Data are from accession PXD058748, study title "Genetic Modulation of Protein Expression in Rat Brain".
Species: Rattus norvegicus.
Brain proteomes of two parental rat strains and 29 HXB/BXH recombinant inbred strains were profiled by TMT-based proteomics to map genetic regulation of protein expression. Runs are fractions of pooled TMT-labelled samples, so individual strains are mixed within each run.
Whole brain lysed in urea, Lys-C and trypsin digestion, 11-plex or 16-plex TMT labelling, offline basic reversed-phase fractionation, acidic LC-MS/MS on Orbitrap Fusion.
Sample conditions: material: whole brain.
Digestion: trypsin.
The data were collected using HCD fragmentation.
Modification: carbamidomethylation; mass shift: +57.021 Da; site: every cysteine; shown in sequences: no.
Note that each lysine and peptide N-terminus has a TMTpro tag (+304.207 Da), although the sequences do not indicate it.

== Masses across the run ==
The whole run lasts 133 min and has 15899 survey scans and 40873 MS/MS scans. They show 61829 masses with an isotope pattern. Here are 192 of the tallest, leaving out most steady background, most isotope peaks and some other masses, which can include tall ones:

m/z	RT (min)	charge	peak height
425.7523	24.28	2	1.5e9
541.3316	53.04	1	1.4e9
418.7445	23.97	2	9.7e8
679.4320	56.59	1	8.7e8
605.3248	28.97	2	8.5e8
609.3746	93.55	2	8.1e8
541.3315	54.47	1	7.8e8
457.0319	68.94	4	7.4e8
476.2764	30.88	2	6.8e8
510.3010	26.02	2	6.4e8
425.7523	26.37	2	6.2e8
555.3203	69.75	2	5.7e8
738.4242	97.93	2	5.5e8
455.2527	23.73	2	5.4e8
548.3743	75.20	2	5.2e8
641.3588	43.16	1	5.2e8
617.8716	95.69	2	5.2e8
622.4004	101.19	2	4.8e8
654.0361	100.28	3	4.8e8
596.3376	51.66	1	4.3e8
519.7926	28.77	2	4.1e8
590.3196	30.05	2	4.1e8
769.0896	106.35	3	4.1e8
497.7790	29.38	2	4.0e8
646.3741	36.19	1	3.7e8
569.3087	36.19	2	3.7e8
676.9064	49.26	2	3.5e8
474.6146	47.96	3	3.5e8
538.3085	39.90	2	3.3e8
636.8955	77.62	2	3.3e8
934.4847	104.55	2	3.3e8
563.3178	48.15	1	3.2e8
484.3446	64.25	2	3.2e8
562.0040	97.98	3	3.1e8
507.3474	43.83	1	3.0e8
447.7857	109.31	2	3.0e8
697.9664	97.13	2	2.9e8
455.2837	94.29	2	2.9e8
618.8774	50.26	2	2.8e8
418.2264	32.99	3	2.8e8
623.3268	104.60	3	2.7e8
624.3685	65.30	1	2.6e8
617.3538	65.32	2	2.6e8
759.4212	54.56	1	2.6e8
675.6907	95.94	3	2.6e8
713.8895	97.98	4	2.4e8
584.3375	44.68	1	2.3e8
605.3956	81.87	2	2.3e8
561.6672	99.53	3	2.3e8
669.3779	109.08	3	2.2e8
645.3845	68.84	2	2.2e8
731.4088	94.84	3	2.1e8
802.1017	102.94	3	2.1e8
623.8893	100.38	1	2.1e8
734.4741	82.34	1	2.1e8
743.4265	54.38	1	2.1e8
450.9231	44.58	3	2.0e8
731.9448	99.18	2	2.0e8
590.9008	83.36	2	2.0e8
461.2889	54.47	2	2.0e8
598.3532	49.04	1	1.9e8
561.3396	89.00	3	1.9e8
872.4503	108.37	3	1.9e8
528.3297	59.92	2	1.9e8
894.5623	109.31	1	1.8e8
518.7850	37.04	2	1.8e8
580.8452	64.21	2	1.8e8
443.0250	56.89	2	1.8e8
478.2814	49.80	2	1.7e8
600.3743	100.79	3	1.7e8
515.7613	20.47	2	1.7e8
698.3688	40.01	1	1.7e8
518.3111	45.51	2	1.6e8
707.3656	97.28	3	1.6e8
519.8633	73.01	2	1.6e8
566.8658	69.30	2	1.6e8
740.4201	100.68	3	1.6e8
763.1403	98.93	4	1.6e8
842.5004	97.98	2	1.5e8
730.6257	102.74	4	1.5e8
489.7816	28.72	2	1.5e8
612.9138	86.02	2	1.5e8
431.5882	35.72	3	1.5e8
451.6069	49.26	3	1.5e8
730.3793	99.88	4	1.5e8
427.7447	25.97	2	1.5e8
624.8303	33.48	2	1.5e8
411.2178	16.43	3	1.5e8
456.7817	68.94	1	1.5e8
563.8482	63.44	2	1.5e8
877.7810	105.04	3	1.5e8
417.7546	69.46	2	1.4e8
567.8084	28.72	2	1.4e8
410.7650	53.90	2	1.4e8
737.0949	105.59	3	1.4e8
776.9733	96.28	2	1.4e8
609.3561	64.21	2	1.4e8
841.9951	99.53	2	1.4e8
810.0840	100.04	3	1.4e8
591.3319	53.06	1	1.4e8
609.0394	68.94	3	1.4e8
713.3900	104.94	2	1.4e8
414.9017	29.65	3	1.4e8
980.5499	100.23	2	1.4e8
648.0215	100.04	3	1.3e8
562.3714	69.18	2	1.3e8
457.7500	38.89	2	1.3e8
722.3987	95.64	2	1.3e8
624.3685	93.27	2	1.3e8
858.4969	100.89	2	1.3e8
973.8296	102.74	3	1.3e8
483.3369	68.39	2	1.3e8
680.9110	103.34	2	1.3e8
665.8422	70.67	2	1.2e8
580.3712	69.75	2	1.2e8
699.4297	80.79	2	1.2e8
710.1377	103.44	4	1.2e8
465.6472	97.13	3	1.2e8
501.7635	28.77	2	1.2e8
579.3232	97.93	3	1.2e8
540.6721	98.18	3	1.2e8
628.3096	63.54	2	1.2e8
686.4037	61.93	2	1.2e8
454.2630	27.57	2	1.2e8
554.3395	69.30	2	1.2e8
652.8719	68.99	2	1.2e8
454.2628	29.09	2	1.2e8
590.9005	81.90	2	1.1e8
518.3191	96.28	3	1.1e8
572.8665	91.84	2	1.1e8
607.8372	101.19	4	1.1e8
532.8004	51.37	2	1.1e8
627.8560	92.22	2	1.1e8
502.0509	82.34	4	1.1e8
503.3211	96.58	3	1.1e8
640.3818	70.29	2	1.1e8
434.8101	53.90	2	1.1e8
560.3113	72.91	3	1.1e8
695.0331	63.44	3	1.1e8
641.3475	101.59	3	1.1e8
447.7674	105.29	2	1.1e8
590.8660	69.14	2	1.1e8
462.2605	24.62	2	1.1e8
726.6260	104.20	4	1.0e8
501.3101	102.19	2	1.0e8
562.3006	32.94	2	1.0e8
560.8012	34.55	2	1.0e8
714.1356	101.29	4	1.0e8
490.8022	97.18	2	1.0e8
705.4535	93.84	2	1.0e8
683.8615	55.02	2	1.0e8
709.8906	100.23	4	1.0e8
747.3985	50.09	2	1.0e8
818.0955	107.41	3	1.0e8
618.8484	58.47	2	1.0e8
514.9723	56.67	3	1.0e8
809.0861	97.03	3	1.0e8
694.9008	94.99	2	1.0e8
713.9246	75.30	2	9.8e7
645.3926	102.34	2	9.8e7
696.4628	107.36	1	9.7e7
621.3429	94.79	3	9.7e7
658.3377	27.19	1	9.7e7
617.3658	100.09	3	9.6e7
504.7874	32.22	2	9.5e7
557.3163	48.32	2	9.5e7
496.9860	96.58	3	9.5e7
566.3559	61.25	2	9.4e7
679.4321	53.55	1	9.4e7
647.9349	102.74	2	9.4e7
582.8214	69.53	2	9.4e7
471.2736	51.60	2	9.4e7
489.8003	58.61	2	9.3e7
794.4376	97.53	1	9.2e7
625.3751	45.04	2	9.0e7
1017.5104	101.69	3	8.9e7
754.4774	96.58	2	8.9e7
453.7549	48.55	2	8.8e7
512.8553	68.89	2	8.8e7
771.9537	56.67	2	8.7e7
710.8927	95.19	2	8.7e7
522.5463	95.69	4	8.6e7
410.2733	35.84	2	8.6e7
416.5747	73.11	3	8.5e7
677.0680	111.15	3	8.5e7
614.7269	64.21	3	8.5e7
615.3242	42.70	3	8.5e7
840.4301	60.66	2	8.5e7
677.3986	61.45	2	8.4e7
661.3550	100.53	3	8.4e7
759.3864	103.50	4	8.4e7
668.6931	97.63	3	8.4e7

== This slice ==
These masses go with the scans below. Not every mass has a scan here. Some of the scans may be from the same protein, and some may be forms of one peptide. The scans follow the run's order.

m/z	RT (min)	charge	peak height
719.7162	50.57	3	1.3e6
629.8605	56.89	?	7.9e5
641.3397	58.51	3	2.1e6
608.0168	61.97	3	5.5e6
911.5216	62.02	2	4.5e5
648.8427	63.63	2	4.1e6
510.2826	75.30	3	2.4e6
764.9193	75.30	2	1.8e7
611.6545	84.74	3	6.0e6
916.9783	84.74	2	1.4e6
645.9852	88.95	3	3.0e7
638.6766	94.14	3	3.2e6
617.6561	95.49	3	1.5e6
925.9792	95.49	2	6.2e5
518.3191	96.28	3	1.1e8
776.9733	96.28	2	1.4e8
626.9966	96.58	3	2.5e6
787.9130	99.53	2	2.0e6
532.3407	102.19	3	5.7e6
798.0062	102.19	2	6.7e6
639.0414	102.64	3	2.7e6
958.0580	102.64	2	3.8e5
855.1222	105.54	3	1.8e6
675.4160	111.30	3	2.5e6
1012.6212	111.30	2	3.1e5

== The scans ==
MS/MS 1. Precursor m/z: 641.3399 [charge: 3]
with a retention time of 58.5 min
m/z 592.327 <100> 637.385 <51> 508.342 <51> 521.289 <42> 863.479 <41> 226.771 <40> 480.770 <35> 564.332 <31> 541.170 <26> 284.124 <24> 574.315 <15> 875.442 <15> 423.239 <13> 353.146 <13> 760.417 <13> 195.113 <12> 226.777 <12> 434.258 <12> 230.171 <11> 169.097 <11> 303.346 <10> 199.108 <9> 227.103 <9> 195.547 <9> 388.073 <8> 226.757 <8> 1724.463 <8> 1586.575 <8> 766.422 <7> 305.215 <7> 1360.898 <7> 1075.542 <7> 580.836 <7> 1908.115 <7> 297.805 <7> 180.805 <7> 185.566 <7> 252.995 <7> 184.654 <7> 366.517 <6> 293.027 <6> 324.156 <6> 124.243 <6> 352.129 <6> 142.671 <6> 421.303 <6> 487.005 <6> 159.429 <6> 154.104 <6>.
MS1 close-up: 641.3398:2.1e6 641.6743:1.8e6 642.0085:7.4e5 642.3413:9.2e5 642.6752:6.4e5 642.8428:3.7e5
Shortlist:
1. ESAPADSPPEEGK | 99%
Protein: Breast carcinoma-amplified sequence 1 homolog (Bcas1, Q3ZB98)
Peak identities: 169.10 (int. AP), 195.11 (int. PP), 199.11 (int. PE-CO), 227.10 (int. PE), 284.12 (int. PAD), 305.22 (cleaved tag), 324.16 (int. PPE), 423.24 (y5-H2O^2), 434.26 (b1), 480.77 (y6^2), 508.34 (y2), 521.29 (b2), 564.33 (a3), 574.32 (b3-H2O), 592.33 (b3), 637.39 (y3), 760.42 (b5), 766.42 (y4), 863.48 (y5), 875.44 (b6)

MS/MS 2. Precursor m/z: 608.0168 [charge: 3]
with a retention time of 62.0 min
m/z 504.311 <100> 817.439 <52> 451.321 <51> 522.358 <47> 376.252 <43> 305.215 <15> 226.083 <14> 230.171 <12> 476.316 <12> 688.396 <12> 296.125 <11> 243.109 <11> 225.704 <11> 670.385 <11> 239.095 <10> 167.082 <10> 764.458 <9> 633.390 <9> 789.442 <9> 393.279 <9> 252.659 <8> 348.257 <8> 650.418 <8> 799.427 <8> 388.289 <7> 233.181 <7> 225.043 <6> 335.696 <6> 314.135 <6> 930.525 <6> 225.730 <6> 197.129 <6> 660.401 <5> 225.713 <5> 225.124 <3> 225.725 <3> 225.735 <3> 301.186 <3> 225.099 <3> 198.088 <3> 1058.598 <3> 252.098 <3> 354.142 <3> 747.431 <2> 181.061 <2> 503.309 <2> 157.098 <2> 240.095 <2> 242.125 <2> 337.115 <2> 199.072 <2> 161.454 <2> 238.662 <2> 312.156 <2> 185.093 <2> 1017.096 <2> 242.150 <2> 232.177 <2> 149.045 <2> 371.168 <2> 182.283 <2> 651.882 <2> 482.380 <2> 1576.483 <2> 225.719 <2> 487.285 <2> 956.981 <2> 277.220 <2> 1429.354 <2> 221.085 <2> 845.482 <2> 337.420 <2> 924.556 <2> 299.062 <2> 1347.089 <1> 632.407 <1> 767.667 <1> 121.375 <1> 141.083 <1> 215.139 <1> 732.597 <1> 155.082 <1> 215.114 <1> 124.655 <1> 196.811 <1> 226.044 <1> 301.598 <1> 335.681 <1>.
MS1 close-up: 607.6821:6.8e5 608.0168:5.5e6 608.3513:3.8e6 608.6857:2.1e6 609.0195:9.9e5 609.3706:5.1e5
Shortlist:
1. AQPSEIQNQAK | 99%
Protein: Apolipoprotein A-II (Apoa2, P04638)
Peak identities: 157.10 (int. PS-CO), 167.08 (int. PS-H2O), 185.09 (int. PS), 215.11 (int. QN-CO), 242.15 (int. IQ), 243.11 (int. QN), 296.13 (int. PSE-H2O), 305.22 (cleaved tag), 314.14 (int. PSE), 348.26 (a1), 371.17 (int. QNQ), 376.25 (b1), 451.32 (y1), 476.32 (a2), 487.29 (b2-NH3), 503.31 (y6^2), 504.31 (b2), 522.36 (y2), 632.41 (y3-H2O), 633.39 (y3-NH3), 650.42 (y3), 660.40 (a4), 670.39 (b4-H2O), 688.40 (b4), 747.43 (y4-NH3), 764.46 (y4), 789.44 (a5), 799.43 (b5-H2O), 817.44 (b5), 930.53 (b6)

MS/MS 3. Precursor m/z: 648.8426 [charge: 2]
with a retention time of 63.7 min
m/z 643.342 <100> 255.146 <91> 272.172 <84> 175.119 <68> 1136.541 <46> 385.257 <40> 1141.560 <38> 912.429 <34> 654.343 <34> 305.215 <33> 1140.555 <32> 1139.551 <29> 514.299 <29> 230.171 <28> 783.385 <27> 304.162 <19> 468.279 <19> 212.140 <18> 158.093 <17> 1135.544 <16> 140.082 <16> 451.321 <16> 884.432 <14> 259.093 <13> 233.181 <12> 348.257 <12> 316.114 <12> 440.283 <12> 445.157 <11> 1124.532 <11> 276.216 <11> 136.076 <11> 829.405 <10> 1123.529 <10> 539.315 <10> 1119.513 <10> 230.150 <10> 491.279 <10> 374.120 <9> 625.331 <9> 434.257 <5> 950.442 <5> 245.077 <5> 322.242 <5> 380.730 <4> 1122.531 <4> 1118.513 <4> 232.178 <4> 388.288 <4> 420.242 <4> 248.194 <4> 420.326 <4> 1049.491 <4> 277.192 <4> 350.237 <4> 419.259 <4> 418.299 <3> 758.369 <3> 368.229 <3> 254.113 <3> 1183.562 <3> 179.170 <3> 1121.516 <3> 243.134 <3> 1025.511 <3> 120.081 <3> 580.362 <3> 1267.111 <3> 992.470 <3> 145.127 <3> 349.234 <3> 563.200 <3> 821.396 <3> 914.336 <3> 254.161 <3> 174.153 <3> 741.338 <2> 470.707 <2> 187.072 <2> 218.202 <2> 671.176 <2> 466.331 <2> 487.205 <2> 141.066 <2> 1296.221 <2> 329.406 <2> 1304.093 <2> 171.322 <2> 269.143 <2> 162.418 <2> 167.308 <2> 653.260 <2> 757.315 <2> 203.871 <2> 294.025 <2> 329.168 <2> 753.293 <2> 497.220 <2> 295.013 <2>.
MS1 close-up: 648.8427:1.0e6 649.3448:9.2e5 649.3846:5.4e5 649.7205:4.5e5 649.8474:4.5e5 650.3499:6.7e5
Shortlist:
1. YADEEIPR | 99%
Protein: Filamin B (Flnb, A0A0G2JXT8)
Peak identities: 136.08 (immonium Y), 158.09 (y1-NH3), 175.12 (y1), 187.07 (int. AD), 243.13 (int. EI), 245.08 (int. DE), 254.16 (y2-H2O), 255.15 (y2-NH3), 259.09 (int. EE), 272.17 (y2), 305.22 (cleaved tag), 316.11 (int. ADE), 368.23 (y3-NH3), 374.12 (int. DEE), 385.26 (y3), 440.28 (a1), 445.16 (int. ADEE), 468.28 (b1), 487.21 (int. DEEI), 514.30 (y4), 539.32 (b2), 625.33 (y5-H2O), 643.34 (y5), 654.34 (b3), 741.34 (y6-NH3), 758.37 (y6), 783.39 (b4), 829.41 (y7), 884.43 (a5), 912.43 (b5), 1025.51 (b6)

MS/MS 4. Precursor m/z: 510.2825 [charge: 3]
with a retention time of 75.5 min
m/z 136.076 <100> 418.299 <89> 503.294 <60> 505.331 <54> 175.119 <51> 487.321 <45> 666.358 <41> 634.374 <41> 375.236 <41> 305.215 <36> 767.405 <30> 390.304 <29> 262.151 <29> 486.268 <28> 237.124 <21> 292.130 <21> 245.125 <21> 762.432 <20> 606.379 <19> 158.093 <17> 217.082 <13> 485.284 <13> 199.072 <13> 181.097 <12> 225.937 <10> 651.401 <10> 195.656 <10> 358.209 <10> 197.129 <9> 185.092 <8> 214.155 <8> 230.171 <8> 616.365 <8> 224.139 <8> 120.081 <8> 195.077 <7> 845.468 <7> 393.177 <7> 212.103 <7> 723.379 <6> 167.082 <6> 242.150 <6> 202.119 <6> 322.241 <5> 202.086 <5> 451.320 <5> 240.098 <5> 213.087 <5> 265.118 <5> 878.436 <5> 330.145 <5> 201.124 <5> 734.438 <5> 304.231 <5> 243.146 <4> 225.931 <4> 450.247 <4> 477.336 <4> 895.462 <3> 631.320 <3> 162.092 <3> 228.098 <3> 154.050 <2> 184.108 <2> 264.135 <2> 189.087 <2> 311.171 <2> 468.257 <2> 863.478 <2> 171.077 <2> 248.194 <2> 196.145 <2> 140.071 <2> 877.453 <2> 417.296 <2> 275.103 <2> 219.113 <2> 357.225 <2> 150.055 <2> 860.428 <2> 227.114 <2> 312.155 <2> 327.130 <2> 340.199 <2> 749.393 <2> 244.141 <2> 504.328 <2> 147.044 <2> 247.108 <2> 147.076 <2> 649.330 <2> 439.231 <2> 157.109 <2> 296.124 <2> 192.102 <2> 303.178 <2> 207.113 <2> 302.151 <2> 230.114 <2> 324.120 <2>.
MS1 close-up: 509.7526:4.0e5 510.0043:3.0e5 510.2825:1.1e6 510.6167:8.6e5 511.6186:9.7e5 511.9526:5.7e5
Shortlist:
1. ISEQTYQLSR | 99%
Protein: Syntaxin-binding protein 1 (Stxbp1, P61765)
Peak identities: 136.08 (immonium Y), 157.11 (y1-H2O), 158.09 (y1-NH3), 175.12 (y1), 189.09 (int. SE-CO), 199.07 (int. SE-H2O), 201.12 (int. LS), 202.12 (int. QT-CO), 212.10 (int. QT-H2O), 214.16 (int. QL-CO), 217.08 (int. SE), 230.11 (int. QT), 237.12 (int. TY-CO), 242.15 (int. QL), 243.15 (y4-H2O^2), 244.14 (y2-H2O), 245.13 (y2-NH3), 247.11 (int. TY-H2O), 262.15 (y2), 264.14 (int. YQ-CO), 265.12 (int. TY), 292.13 (int. YQ), 305.22 (cleaved tag), 357.23 (y3-H2O), 358.21 (y3-NH3), 375.24 (y3), 390.30 (a1), 393.18 (int. QTY), 418.30 (b1), 439.23 (y7-H2O^2), 477.34 (a2), 485.28 (y4-H2O), 486.27 (y4-NH3), 487.32 (b2-H2O), 503.29 (y4), 505.33 (b2), 606.38 (a3), 616.37 (b3-H2O), 634.37 (b3), 649.33 (y5-NH3), 666.36 (y5), 734.44 (a4), 749.39 (y6-H2O), 762.43 (b4), 767.41 (y6), 845.47 (b5-H2O), 863.48 (b5), 877.45 (y7-H2O), 878.44 (y7-NH3), 895.46 (y7)

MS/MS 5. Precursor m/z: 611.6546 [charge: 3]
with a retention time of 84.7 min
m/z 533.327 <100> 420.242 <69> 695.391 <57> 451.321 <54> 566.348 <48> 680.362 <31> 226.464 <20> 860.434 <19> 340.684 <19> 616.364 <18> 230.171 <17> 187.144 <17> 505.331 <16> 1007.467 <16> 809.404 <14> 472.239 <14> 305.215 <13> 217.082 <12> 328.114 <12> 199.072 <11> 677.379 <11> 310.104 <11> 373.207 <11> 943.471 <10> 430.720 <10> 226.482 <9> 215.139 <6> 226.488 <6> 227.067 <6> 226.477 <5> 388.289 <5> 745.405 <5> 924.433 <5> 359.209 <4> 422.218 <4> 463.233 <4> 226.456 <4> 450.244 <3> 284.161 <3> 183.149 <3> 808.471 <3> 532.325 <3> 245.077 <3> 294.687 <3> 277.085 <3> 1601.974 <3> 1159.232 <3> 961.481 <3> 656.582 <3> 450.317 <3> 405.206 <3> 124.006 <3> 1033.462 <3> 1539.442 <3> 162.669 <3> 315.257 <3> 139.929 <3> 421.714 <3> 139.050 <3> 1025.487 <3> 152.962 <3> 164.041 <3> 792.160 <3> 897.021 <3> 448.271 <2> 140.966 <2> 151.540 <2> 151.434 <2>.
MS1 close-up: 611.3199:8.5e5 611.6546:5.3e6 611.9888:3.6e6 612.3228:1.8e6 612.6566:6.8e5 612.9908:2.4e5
Shortlist:
1. DIM[Oxidation]EDTIEDK | 99%
Protein: Syntaxin-binding protein 1 (Stxbp1, P61765)
Peak identities: 187.14 (int. TI-CO), 199.07 (int. DT-H2O), 215.14 (int. TI), 217.08 (int. DT), 227.07 (int. ED-H2O), 245.08 (int. ED), 277.09 (int. M[Oxidation]E), 305.22 (cleaved tag), 420.24 (b1), 451.32 (y1), 505.33 (a2), 533.33 (b2), 566.35 (y2), 616.36 (b3-CH4SO), 677.38 (y3-H2O), 680.36 (b3), 695.39 (y3), 745.41 (b4-CH4SO), 808.47 (y4), 809.40 (b4), 860.43 (b5-CH4SO), 924.43 (b5), 961.48 (b6-CH4SO), 1007.47 (b6-H2O), 1025.49 (b6)

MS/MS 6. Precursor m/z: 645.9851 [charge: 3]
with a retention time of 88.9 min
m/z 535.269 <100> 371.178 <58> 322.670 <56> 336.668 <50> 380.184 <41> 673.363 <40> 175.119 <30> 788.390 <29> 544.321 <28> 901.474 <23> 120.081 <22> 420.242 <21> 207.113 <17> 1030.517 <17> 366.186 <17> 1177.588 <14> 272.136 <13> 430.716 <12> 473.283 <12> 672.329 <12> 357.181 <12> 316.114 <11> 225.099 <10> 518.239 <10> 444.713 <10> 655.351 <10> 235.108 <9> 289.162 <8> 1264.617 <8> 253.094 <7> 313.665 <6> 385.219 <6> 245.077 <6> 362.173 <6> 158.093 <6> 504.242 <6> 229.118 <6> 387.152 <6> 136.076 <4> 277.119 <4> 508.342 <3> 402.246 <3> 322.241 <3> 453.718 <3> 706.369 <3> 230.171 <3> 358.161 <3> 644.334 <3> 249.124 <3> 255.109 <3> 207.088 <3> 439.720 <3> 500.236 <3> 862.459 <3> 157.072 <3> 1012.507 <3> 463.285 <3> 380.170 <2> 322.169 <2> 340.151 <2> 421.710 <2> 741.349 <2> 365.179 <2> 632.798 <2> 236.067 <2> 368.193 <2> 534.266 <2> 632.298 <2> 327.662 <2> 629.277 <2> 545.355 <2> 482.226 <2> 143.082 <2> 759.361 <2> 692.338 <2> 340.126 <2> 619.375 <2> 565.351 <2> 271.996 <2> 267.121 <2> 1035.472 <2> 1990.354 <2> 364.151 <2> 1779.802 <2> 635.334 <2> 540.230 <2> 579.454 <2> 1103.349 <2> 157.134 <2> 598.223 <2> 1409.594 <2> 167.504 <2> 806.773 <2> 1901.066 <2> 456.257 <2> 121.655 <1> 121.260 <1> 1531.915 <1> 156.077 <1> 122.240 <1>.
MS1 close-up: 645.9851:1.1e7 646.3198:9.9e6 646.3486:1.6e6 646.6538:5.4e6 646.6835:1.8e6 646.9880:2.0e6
Shortlist:
1. DDHSFELDEAALNR | 99%
Protein: Atlastin-1 (Atl1, Q6PST4)
Peak identities: 120.08 (immonium F), 143.08 (int. AA), 158.09 (y1-NH3), 175.12 (y1), 207.09 (int. HS-H2O), 207.11 (int. SF-CO), 225.10 (int. HS), 229.12 (int. LD), 235.11 (int. SF), 245.08 (int. DE), 249.12 (int. FE-CO), 253.09 (int. DH), 272.14 (y2-NH3), 277.12 (int. FE), 289.16 (y2), 316.11 (int. DEA), 327.66 (b3-H2O^2), 336.67 (b3^2), 340.13 (int. DHS), 340.15 (int. ELD-H2O), 358.16 (int. ELD), 364.15 (int. SFE), 371.18 (b4-H2O^2), 380.18 (b4^2), 385.22 (y3-NH3), 387.15 (int. DEAA), 402.25 (y3), 420.24 (b1), 444.71 (b5-H2O^2), 453.72 (b5^2), 456.26 (y4-NH3), 473.28 (y4), 518.24 (b6^2), 535.27 (b2), 544.32 (y5), 632.30 (b8^2), 632.80 (b8^2 M+1), 644.33 (a3), 655.35 (y6-H2O), 672.33 (b3), 673.36 (y6), 692.34 (y12-H2O^2), 741.35 (b4-H2O), 759.36 (b4), 788.39 (y7), 901.47 (y8), 1012.51 (y9-H2O), 1030.52 (y9), 1035.47 (b6), 1177.59 (y10), 1264.62 (y11)

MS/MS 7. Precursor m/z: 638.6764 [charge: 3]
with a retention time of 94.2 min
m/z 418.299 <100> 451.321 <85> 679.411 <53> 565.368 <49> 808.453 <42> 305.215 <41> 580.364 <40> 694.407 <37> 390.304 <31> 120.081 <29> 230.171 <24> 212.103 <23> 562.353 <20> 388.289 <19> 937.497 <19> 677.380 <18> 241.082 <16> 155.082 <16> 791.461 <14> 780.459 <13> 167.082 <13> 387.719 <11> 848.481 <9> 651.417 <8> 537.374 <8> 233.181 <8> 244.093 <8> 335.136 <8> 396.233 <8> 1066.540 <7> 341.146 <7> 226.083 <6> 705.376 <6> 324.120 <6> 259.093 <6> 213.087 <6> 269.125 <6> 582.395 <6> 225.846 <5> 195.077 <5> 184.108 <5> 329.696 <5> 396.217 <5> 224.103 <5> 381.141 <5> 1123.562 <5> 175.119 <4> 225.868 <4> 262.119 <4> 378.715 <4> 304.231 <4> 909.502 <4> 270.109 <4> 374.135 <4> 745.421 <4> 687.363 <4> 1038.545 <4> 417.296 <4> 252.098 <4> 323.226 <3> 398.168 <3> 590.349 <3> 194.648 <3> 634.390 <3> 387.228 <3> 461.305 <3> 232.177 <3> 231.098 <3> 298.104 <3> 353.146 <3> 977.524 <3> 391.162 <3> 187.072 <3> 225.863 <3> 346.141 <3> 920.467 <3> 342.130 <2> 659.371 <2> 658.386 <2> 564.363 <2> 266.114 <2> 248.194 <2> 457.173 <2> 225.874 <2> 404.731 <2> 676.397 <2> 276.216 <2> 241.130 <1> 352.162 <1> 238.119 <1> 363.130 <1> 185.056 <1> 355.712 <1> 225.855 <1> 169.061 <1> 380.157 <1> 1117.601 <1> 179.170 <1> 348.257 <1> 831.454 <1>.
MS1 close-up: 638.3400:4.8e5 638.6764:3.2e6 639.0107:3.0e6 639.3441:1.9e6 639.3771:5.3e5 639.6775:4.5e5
Shortlist:
1. LFNEEEGPNEK | 99%
Protein: 17S U2 SnRNP complex component HTATSF1 (Htatsf1, A6KSQ2)
Peak identities: 120.08 (immonium F), 155.08 (int. GP), 169.06 (int. EG-H2O), 184.11 (int. PN-CO), 187.07 (int. EG), 212.10 (int. PN), 226.08 (int. NE-H2O), 231.10 (int. EE-CO), 241.08 (int. EE-H2O), 244.09 (int. NE), 259.09 (int. EE), 262.12 (int. FN), 269.13 (int. GPN), 305.22 (cleaved tag), 341.15 (int. PNE), 387.23 (y4-H2O^2), 387.72 (y4-NH3^2), 390.30 (a1), 391.16 (int. FNE), 396.23 (y4^2), 398.17 (int. EGPN), 418.30 (b1), 451.32 (y1), 537.37 (a2), 562.35 (y2-H2O), 565.37 (b2), 580.36 (y2), 651.42 (a3), 676.40 (y3-H2O), 677.38 (y3-NH3), 679.41 (b3), 694.41 (y3), 780.46 (a4), 791.46 (y4), 808.45 (b4), 831.45 (y5-NH3), 848.48 (y5), 909.50 (a5), 920.47 (b5-NH3), 937.50 (b5), 977.52 (y6), 1038.55 (a6), 1066.54 (b6), 1123.56 (b7)

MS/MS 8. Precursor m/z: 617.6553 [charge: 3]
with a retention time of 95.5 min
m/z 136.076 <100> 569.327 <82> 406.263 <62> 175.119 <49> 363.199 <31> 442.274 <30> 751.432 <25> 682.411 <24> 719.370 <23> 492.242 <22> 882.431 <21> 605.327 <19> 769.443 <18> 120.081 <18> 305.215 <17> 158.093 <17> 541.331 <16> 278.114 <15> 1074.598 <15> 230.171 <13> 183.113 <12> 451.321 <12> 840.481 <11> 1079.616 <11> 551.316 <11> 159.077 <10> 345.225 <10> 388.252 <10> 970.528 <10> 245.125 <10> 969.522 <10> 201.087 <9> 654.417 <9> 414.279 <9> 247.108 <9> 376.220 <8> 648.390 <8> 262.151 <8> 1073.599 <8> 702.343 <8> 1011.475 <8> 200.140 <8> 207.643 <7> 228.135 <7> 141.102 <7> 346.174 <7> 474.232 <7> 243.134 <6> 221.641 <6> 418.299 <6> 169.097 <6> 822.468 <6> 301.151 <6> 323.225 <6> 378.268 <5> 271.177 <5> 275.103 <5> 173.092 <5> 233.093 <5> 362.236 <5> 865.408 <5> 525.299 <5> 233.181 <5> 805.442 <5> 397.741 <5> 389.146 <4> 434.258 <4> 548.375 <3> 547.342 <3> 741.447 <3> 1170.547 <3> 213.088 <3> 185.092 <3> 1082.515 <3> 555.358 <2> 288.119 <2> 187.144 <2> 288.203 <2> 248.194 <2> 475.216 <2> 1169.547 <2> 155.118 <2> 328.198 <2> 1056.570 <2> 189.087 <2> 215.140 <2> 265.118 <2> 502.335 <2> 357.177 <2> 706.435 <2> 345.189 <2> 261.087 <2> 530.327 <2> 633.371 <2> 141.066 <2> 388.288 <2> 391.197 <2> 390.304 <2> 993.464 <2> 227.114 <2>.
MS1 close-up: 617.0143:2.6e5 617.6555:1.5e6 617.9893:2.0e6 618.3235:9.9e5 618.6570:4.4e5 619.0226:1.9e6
Shortlist:
1. TYLSAEYNLETSR | 99%
Protein: SLIT-ROBO Rho GTPase activating protein 3 (Srgap3, A0A8I6GHT9)
Peak identities: 136.08 (immonium Y), 141.07 (int. SA-H2O), 158.09 (y1-NH3), 159.08 (int. SA), 173.09 (int. AE-CO), 175.12 (y1), 189.09 (int. TS), 200.14 (int. NL-CO), 201.09 (int. AE), 215.14 (int. LE-CO), 228.14 (int. NL), 243.13 (int. LE), 245.13 (y2-NH3), 262.15 (y2), 278.11 (int. YN), 288.12 (int. SAE), 305.22 (cleaved tag), 345.19 (y3-H2O), 346.17 (y3-NH3), 357.18 (int. NLE), 363.20 (y3), 378.27 (a1), 391.20 (int. YNL), 406.26 (b1), 474.23 (y4-H2O), 475.22 (y4-NH3), 492.24 (y4), 541.33 (a2), 551.32 (b2-H2O), 569.33 (b2), 605.33 (y5), 654.42 (a3), 682.41 (b3), 702.34 (y6-NH3), 719.37 (y6), 741.45 (a4), 751.43 (b4-H2O), 769.44 (b4), 822.47 (b5-H2O), 840.48 (b5), 865.41 (y7-NH3), 882.43 (y7), 969.52 (b6), 970.53 (b6 M+1), 993.46 (y8-H2O), 1011.48 (y8), 1082.52 (y9), 1169.55 (y10), 1170.55 (y10 M+1)

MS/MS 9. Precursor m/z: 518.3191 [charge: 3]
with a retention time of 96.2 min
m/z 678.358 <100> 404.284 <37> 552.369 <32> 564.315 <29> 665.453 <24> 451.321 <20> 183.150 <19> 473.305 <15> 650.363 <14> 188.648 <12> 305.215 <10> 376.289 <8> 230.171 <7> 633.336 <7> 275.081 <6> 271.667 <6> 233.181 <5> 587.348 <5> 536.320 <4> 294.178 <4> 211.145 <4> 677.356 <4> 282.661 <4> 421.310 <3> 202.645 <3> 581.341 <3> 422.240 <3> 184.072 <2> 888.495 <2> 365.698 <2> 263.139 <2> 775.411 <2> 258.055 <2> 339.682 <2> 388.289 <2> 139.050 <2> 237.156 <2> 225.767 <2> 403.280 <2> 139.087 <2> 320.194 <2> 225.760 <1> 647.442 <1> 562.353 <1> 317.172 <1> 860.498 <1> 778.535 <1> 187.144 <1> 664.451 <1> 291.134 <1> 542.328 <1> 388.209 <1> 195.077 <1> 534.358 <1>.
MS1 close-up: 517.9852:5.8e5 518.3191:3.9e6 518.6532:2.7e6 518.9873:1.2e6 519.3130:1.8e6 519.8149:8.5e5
Shortlist:
1. VCNPIITK | 99%
Protein: Heat shock cognate 71 kDa protein (Hspa8, P63018)
Peak identities: 183.15 (int. PI-CO), 211.15 (int. PI), 275.08 (int. CN), 305.22 (cleaved tag), 376.29 (a1), 404.28 (b1), 451.32 (y1), 534.36 (y2-H2O), 536.32 (a2), 552.37 (y2), 564.32 (b2), 647.44 (y3-H2O), 650.36 (a3), 665.45 (y3), 678.36 (b3), 775.41 (b4), 778.54 (y4), 860.50 (a5), 888.50 (b5)

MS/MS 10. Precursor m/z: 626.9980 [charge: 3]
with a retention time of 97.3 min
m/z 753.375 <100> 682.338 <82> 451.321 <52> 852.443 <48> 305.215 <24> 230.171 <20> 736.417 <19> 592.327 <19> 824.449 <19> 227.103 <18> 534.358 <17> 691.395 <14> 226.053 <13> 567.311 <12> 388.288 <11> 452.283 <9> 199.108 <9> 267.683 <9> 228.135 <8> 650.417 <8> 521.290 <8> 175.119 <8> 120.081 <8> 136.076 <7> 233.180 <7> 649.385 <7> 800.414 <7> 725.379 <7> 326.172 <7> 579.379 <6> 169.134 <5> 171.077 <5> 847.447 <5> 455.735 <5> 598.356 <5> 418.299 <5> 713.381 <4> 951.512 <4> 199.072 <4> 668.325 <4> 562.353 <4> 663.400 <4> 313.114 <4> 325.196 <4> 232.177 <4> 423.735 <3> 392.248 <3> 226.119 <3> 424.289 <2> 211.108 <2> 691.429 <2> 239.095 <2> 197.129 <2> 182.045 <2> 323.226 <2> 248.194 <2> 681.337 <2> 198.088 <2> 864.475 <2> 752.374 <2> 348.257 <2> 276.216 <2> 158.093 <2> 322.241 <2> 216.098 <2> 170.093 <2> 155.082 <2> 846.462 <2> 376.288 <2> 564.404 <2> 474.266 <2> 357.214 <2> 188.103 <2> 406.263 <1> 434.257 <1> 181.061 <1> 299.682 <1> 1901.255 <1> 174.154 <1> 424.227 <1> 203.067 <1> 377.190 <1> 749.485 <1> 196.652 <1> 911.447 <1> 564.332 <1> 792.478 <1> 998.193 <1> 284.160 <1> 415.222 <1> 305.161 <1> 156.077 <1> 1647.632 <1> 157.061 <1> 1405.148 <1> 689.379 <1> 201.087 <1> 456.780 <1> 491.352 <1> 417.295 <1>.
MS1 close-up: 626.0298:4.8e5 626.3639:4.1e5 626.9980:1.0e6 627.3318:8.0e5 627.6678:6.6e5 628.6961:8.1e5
Shortlist:
1. FDDAVVQSDM[Oxidation]K | 99%
Protein: Heat shock cognate 71 kDa protein (Hspa8, P63018)
Peak identities: 120.08 (immonium F), 188.10 (int. QS-CO), 198.09 (int. QS-H2O), 203.07 (int. SD), 216.10 (int. QS), 228.14 (int. VQ), 267.68 (y2-CH4SO^2), 299.68 (y2^2), 305.22 (cleaved tag), 424.29 (a1), 451.32 (y1), 452.28 (b1), 455.74 (y5-H2O^2), 534.36 (y2-CH4SO), 567.31 (b2), 598.36 (y2), 649.39 (y3-CH4SO), 682.34 (b3), 713.38 (y3), 725.38 (a4), 736.42 (y4-CH4SO), 753.38 (b4), 800.41 (y4), 824.45 (a5), 852.44 (b5), 864.48 (y5-CH4SO), 911.45 (y5-NH3), 951.51 (b6)

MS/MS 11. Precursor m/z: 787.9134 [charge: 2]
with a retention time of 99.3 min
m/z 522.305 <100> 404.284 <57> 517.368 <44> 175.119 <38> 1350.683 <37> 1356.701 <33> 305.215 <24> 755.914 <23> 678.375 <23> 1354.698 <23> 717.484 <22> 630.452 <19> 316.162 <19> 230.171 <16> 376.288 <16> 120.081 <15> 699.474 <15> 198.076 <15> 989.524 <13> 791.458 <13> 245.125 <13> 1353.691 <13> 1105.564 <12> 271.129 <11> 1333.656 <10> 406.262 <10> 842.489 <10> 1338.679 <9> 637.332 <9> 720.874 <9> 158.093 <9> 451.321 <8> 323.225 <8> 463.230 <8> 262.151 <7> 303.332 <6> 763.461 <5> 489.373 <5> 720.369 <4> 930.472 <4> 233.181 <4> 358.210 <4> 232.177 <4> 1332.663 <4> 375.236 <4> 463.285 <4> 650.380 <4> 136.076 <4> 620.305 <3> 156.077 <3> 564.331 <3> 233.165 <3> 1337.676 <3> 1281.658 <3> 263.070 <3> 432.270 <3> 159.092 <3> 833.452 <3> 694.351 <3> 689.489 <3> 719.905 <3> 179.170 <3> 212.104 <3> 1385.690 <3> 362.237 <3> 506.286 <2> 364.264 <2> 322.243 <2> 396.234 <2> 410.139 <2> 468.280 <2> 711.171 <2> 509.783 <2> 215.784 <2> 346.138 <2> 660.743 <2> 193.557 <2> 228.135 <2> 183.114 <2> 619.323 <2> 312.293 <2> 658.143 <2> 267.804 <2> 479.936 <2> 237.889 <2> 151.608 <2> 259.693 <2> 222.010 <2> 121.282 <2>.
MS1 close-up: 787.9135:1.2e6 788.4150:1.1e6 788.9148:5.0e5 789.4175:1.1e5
Shortlist:
1. TGTNLM[Oxidation]DFLSR | 99%
Protein: Apolipoprotein A-II (Apoa2, P04638)
Peak identities: 120.08 (immonium F), 158.09 (y1-NH3), 175.12 (y1), 245.13 (y2-NH3), 262.15 (y2), 305.22 (cleaved tag), 358.21 (y3-NH3), 375.24 (y3), 406.26 (b1), 410.14 (int. M[Oxidation]DF), 463.29 (b2), 522.31 (y4), 564.33 (b3), 619.32 (y5-H2O), 620.31 (y5-NH3), 637.33 (y5), 650.38 (a4), 678.38 (b4), 720.37 (y6-CH4SO), 755.91 (precursor-CH4SO^2), 763.46 (a5), 791.46 (b5), 833.45 (y7-CH4SO), 989.52 (b7-CH4SO), 1105.56 (y10-CH4SO)

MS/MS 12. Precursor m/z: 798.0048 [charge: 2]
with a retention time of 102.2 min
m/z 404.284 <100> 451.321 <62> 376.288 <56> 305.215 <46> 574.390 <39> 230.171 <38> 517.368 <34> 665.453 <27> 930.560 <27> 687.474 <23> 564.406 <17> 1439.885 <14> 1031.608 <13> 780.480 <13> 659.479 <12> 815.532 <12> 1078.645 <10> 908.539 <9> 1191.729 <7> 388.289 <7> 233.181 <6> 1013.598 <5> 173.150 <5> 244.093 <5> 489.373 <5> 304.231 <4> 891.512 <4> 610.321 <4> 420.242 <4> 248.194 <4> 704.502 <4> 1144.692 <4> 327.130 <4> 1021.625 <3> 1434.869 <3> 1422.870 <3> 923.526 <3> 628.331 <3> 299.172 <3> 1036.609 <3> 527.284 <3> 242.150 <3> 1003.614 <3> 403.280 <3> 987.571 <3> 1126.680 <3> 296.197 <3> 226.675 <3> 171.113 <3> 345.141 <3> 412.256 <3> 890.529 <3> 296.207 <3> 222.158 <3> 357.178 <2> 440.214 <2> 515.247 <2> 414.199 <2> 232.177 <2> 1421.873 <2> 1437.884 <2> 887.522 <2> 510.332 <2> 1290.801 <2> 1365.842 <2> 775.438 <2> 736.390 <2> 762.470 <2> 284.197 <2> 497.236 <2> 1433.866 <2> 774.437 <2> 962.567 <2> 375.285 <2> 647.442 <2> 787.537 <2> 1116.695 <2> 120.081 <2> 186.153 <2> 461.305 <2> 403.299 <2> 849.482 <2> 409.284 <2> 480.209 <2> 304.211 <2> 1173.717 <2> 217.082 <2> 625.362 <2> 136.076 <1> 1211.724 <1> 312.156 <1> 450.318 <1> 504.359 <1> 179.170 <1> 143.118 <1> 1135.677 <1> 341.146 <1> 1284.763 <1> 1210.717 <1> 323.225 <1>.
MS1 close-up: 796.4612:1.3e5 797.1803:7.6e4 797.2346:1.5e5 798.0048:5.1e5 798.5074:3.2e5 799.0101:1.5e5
Shortlist:
1. VLGLQDTIK | 99%
Protein: Paralemmin-1 (Palm, Q920Q0)
Peak identities: 143.12 (int. LG-CO), 171.11 (int. LG), 217.08 (int. DT), 242.15 (int. LQ), 244.09 (int. QD), 284.20 (int. LGL), 299.17 (int. GLQ), 305.22 (cleaved tag), 327.13 (int. QDT-H2O), 345.14 (int. QDT), 357.18 (int. LQD), 376.29 (a1), 404.28 (b1), 412.26 (int. LGLQ), 414.20 (int. GLQD), 451.32 (y1), 489.37 (a2), 517.37 (b2), 564.41 (y2), 574.39 (b3), 647.44 (y3-H2O), 659.48 (a4), 665.45 (y3), 687.47 (b4), 762.47 (y4-H2O), 780.48 (y4), 787.54 (a5), 815.53 (b5), 890.53 (y5-H2O), 891.51 (y5-NH3), 908.54 (y5), 930.56 (b6), 1003.61 (y6-H2O), 1013.60 (b7-H2O), 1021.63 (y6), 1031.61 (b7), 1078.65 (y7), 1116.70 (a8), 1126.68 (b8-H2O), 1144.69 (b8), 1173.72 (y8-H2O), 1191.73 (y8)

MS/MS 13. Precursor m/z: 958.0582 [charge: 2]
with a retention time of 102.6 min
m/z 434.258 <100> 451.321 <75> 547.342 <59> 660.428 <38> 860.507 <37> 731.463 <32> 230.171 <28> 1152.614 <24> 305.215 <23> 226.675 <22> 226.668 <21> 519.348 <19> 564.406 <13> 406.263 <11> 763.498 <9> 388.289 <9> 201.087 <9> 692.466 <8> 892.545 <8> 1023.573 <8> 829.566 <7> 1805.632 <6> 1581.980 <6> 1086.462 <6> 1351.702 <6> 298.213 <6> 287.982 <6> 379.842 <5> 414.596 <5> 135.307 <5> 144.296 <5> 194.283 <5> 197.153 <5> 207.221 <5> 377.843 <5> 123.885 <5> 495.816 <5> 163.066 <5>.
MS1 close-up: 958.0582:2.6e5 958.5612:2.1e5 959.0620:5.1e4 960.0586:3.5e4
Shortlist:
1. EIIAEYEAQIK | 99%
Protein: SLIT-ROBO Rho GTPase activating protein 3 (Srgap3, A0A8I6GHT9)
Peak identities: 201.09 (int. AE), 298.21 (int. IIA), 305.22 (cleaved tag), 406.26 (a1), 434.26 (b1), 451.32 (y1), 519.35 (a2), 547.34 (b2), 564.41 (y2), 660.43 (b3), 692.47 (y3), 731.46 (b4), 763.50 (y4), 860.51 (b5), 892.55 (y5), 1023.57 (b6), 1152.61 (b7), 1351.70 (b9)

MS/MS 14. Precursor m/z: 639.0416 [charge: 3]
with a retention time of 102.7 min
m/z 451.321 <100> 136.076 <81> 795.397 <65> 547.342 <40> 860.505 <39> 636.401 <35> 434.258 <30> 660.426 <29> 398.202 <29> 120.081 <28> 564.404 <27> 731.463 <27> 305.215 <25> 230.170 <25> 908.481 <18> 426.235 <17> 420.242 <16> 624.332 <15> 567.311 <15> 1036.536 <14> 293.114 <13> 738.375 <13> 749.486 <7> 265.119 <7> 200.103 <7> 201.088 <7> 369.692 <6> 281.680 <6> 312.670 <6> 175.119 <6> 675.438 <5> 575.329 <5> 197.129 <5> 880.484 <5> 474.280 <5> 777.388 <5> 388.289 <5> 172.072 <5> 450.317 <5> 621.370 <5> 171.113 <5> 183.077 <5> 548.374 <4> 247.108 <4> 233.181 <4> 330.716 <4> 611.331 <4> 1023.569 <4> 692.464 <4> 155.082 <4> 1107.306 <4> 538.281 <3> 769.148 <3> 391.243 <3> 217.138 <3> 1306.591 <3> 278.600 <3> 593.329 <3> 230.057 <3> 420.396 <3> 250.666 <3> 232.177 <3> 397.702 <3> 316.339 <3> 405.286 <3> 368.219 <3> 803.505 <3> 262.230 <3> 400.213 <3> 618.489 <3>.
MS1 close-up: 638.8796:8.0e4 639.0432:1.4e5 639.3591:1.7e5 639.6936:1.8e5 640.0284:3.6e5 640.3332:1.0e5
The same neutral mass as scan 13, in a different charge state and at about the same time. Shared peaks include scan 13's b2, b3, b4, b5, b6, y1, y2 and y3.
Shortlist:
1. EIIAEYEAQIK | 99%
Protein: SLIT-ROBO Rho GTPase activating protein 3 (Srgap3, A0A8I6GHT9)
Peak identities: 136.08 (immonium Y), 183.08 (int. AE-H2O), 200.10 (int. AQ), 201.09 (int. AE), 265.12 (int. EY-CO), 293.11 (int. EY), 305.22 (cleaved tag), 434.26 (b1), 451.32 (y1), 547.34 (b2), 564.40 (y2), 660.43 (b3), 675.44 (y3-NH3), 692.46 (y3), 731.46 (b4), 860.51 (b5), 1023.57 (b6)

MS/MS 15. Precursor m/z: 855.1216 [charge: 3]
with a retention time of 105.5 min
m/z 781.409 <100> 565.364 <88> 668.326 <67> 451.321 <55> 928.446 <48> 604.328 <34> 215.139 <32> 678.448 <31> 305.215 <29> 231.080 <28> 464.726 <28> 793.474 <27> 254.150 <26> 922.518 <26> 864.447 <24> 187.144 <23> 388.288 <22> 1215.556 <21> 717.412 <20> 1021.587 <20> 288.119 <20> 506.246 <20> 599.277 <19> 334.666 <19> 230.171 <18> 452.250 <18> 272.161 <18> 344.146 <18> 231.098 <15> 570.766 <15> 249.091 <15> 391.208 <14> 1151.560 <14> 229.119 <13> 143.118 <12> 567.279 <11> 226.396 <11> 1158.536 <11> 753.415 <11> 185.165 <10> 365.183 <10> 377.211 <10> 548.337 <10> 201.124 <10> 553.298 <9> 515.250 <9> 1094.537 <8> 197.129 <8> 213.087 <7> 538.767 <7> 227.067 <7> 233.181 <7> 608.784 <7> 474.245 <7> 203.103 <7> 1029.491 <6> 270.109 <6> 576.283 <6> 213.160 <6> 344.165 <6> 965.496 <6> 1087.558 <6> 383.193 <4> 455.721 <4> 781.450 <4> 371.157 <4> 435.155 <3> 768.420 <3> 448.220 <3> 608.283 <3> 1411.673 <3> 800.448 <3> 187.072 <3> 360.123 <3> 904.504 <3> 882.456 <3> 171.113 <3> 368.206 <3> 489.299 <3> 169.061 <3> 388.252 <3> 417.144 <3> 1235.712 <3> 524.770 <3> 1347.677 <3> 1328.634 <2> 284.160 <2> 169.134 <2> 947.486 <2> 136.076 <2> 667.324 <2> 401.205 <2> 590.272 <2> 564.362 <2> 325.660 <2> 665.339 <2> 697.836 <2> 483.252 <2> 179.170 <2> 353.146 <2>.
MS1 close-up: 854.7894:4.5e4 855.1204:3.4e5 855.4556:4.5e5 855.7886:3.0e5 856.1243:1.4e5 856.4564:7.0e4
Shortlist:
1. M[Oxidation]TDIM[Oxidation]TEGITIVEDINK | 99%
Protein: Syntaxin-binding protein 1 (Stxbp1, P61765)
Peak identities: 143.12 (int. GI-CO), 169.06 (int. EG-H2O), 171.11 (int. GI), 185.17 (int. IV-CO), 187.07 (int. EG), 187.14 (int. IT-CO), 197.13 (int. IT-H2O), 201.12 (int. DI-CO), 203.10 (int. TE-CO), 213.09 (int. TE-H2O), 213.16 (int. IV), 215.14 (int. IT), 229.12 (int. DI), 231.08 (int. M[Oxidation]T-H2O), 231.10 (int. TE), 249.09 (int. M[Oxidation]T), 254.15 (int. GIT-H2O), 270.11 (int. TEG-H2O), 272.16 (int. GIT), 288.12 (int. TEG), 305.22 (cleaved tag), 344.15 (int. VED), 401.21 (int. TEGI), 435.16 (int. M[Oxidation]TEG), 451.32 (y1), 452.25 (b1), 489.30 (b2-CH4SO), 548.34 (y2-NH3), 553.30 (b2), 565.36 (y2), 604.33 (b3-CH4SO), 668.33 (b3), 678.45 (y3), 717.41 (b4-CH4SO), 753.42 (a4), 781.41 (b4), 793.47 (y4), 864.45 (b5-CH4SO), 904.50 (y5-H2O), 922.52 (y5), 928.45 (b5), 965.50 (b6-CH4SO), 1021.59 (y6), 1029.49 (b6), 1094.54 (b7-CH4SO), 1151.56 (b8-CH4SO), 1158.54 (b7), 1215.56 (b8), 1235.71 (y8), 1328.63 (b9), 1411.67 (b10-H2O)

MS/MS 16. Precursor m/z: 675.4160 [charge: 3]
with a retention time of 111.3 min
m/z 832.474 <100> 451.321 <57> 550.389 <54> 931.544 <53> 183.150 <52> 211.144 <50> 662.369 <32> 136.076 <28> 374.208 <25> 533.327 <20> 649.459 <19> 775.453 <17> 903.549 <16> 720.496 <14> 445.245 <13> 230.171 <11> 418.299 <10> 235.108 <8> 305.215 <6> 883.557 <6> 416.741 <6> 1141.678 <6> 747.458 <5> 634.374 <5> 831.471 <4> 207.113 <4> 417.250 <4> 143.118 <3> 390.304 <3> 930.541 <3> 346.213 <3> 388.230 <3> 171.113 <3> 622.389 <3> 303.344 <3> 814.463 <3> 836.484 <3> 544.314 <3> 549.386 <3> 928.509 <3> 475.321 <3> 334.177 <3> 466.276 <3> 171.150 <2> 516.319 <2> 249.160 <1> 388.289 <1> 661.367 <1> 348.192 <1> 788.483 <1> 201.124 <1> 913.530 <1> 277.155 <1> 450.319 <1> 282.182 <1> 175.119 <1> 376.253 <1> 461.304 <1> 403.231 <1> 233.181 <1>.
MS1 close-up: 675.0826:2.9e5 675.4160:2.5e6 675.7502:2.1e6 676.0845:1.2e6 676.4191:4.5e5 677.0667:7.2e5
Shortlist:
1. LDELGVPLYAVVK | 99%
Protein: Peroxiredoxin-like 2A (Prxl2a, Q6AXX6)
Peak identities: 136.08 (immonium Y), 143.12 (int. LG-CO), 171.11 (int. LG), 183.15 (int. PL-CO), 207.11 (int. YA-CO), 211.14 (int. PL), 235.11 (int. YA), 249.16 (int. LY-CO), 277.16 (int. LY), 305.22 (cleaved tag), 334.18 (int. YAV), 348.19 (int. LYA), 374.21 (int. PLY), 390.30 (a1), 418.30 (b1), 445.25 (int. PLYA), 451.32 (y1), 533.33 (b2), 544.31 (int. PLYAV), 550.39 (y2), 634.37 (a3), 649.46 (y3), 662.37 (b3), 720.50 (y4), 747.46 (a4), 775.45 (b4), 814.46 (b5-H2O), 832.47 (b5), 883.56 (y5), 903.55 (a6), 913.53 (b6-H2O), 931.54 (b6), 1141.68 (b8)

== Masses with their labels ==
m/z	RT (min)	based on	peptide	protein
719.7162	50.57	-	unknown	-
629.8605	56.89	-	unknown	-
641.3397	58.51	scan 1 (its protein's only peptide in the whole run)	ESAPADSPPEEGK	Bcas1 (rests on one peptide)
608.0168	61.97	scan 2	AQPSEIQNQAK	Apoa2
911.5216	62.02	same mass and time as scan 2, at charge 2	AQPSEIQNQAK	Apoa2
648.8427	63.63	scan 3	YADEEIPR	Flnb
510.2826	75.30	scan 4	ISEQTYQLSR	Stxbp1
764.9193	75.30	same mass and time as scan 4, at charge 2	ISEQTYQLSR	Stxbp1
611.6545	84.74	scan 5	DIM[Oxidation]EDTIEDK	Stxbp1
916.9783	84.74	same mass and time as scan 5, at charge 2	DIM[Oxidation]EDTIEDK	Stxbp1
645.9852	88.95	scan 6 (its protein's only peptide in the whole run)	DDHSFELDEAALNR	Atl1 (rests on one peptide)
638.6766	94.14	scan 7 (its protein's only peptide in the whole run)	LFNEEEGPNEK	Htatsf1 (rests on one peptide)
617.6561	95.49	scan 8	TYLSAEYNLETSR	Srgap3
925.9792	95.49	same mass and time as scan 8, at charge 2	TYLSAEYNLETSR	Srgap3
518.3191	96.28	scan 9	VCNPIITK	Hspa8
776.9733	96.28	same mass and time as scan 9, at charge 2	VCNPIITK	Hspa8
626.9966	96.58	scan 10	FDDAVVQSDM[Oxidation]K	Hspa8
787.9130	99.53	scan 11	TGTNLM[Oxidation]DFLSR	Apoa2
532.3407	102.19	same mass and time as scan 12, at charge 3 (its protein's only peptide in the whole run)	VLGLQDTIK	Palm (rests on one peptide)
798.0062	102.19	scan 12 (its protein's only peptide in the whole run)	VLGLQDTIK	Palm (rests on one peptide)
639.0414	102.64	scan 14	EIIAEYEAQIK	Srgap3
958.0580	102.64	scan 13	EIIAEYEAQIK	Srgap3
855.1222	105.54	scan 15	M[Oxidation]TDIM[Oxidation]TEGITIVEDINK	Stxbp1
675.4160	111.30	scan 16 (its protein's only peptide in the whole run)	LDELGVPLYAVVK	Prxl2a (rests on one peptide)
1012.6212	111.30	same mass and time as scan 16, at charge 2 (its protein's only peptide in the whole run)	LDELGVPLYAVVK	Prxl2a (rests on one peptide)

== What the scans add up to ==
- Scans 2 and 11: 2 peptides of Apolipoprotein A-II (Apoa2, P04638). These scans cover residues 52-62 and 79-89 of its 102 residues.
- Scans 4, 5 and 15: 3 peptides of Syntaxin-binding protein 1 (Stxbp1, P61765). These scans cover residues 47-63, 468-477 and 484-493 of its 594 residues.
- Scans 8, 13 and 14: 2 peptides of SLIT-ROBO Rho GTPase activating protein 3 (Srgap3, A0A8I6GHT9). These scans cover residues 12-22 and 283-295 of its 1104 residues.
- Scans 9 and 10: 2 peptides of Heat shock cognate 71 kDa protein (Hspa8, P63018). These scans cover residues 78-88 and 602-609 of its 646 residues.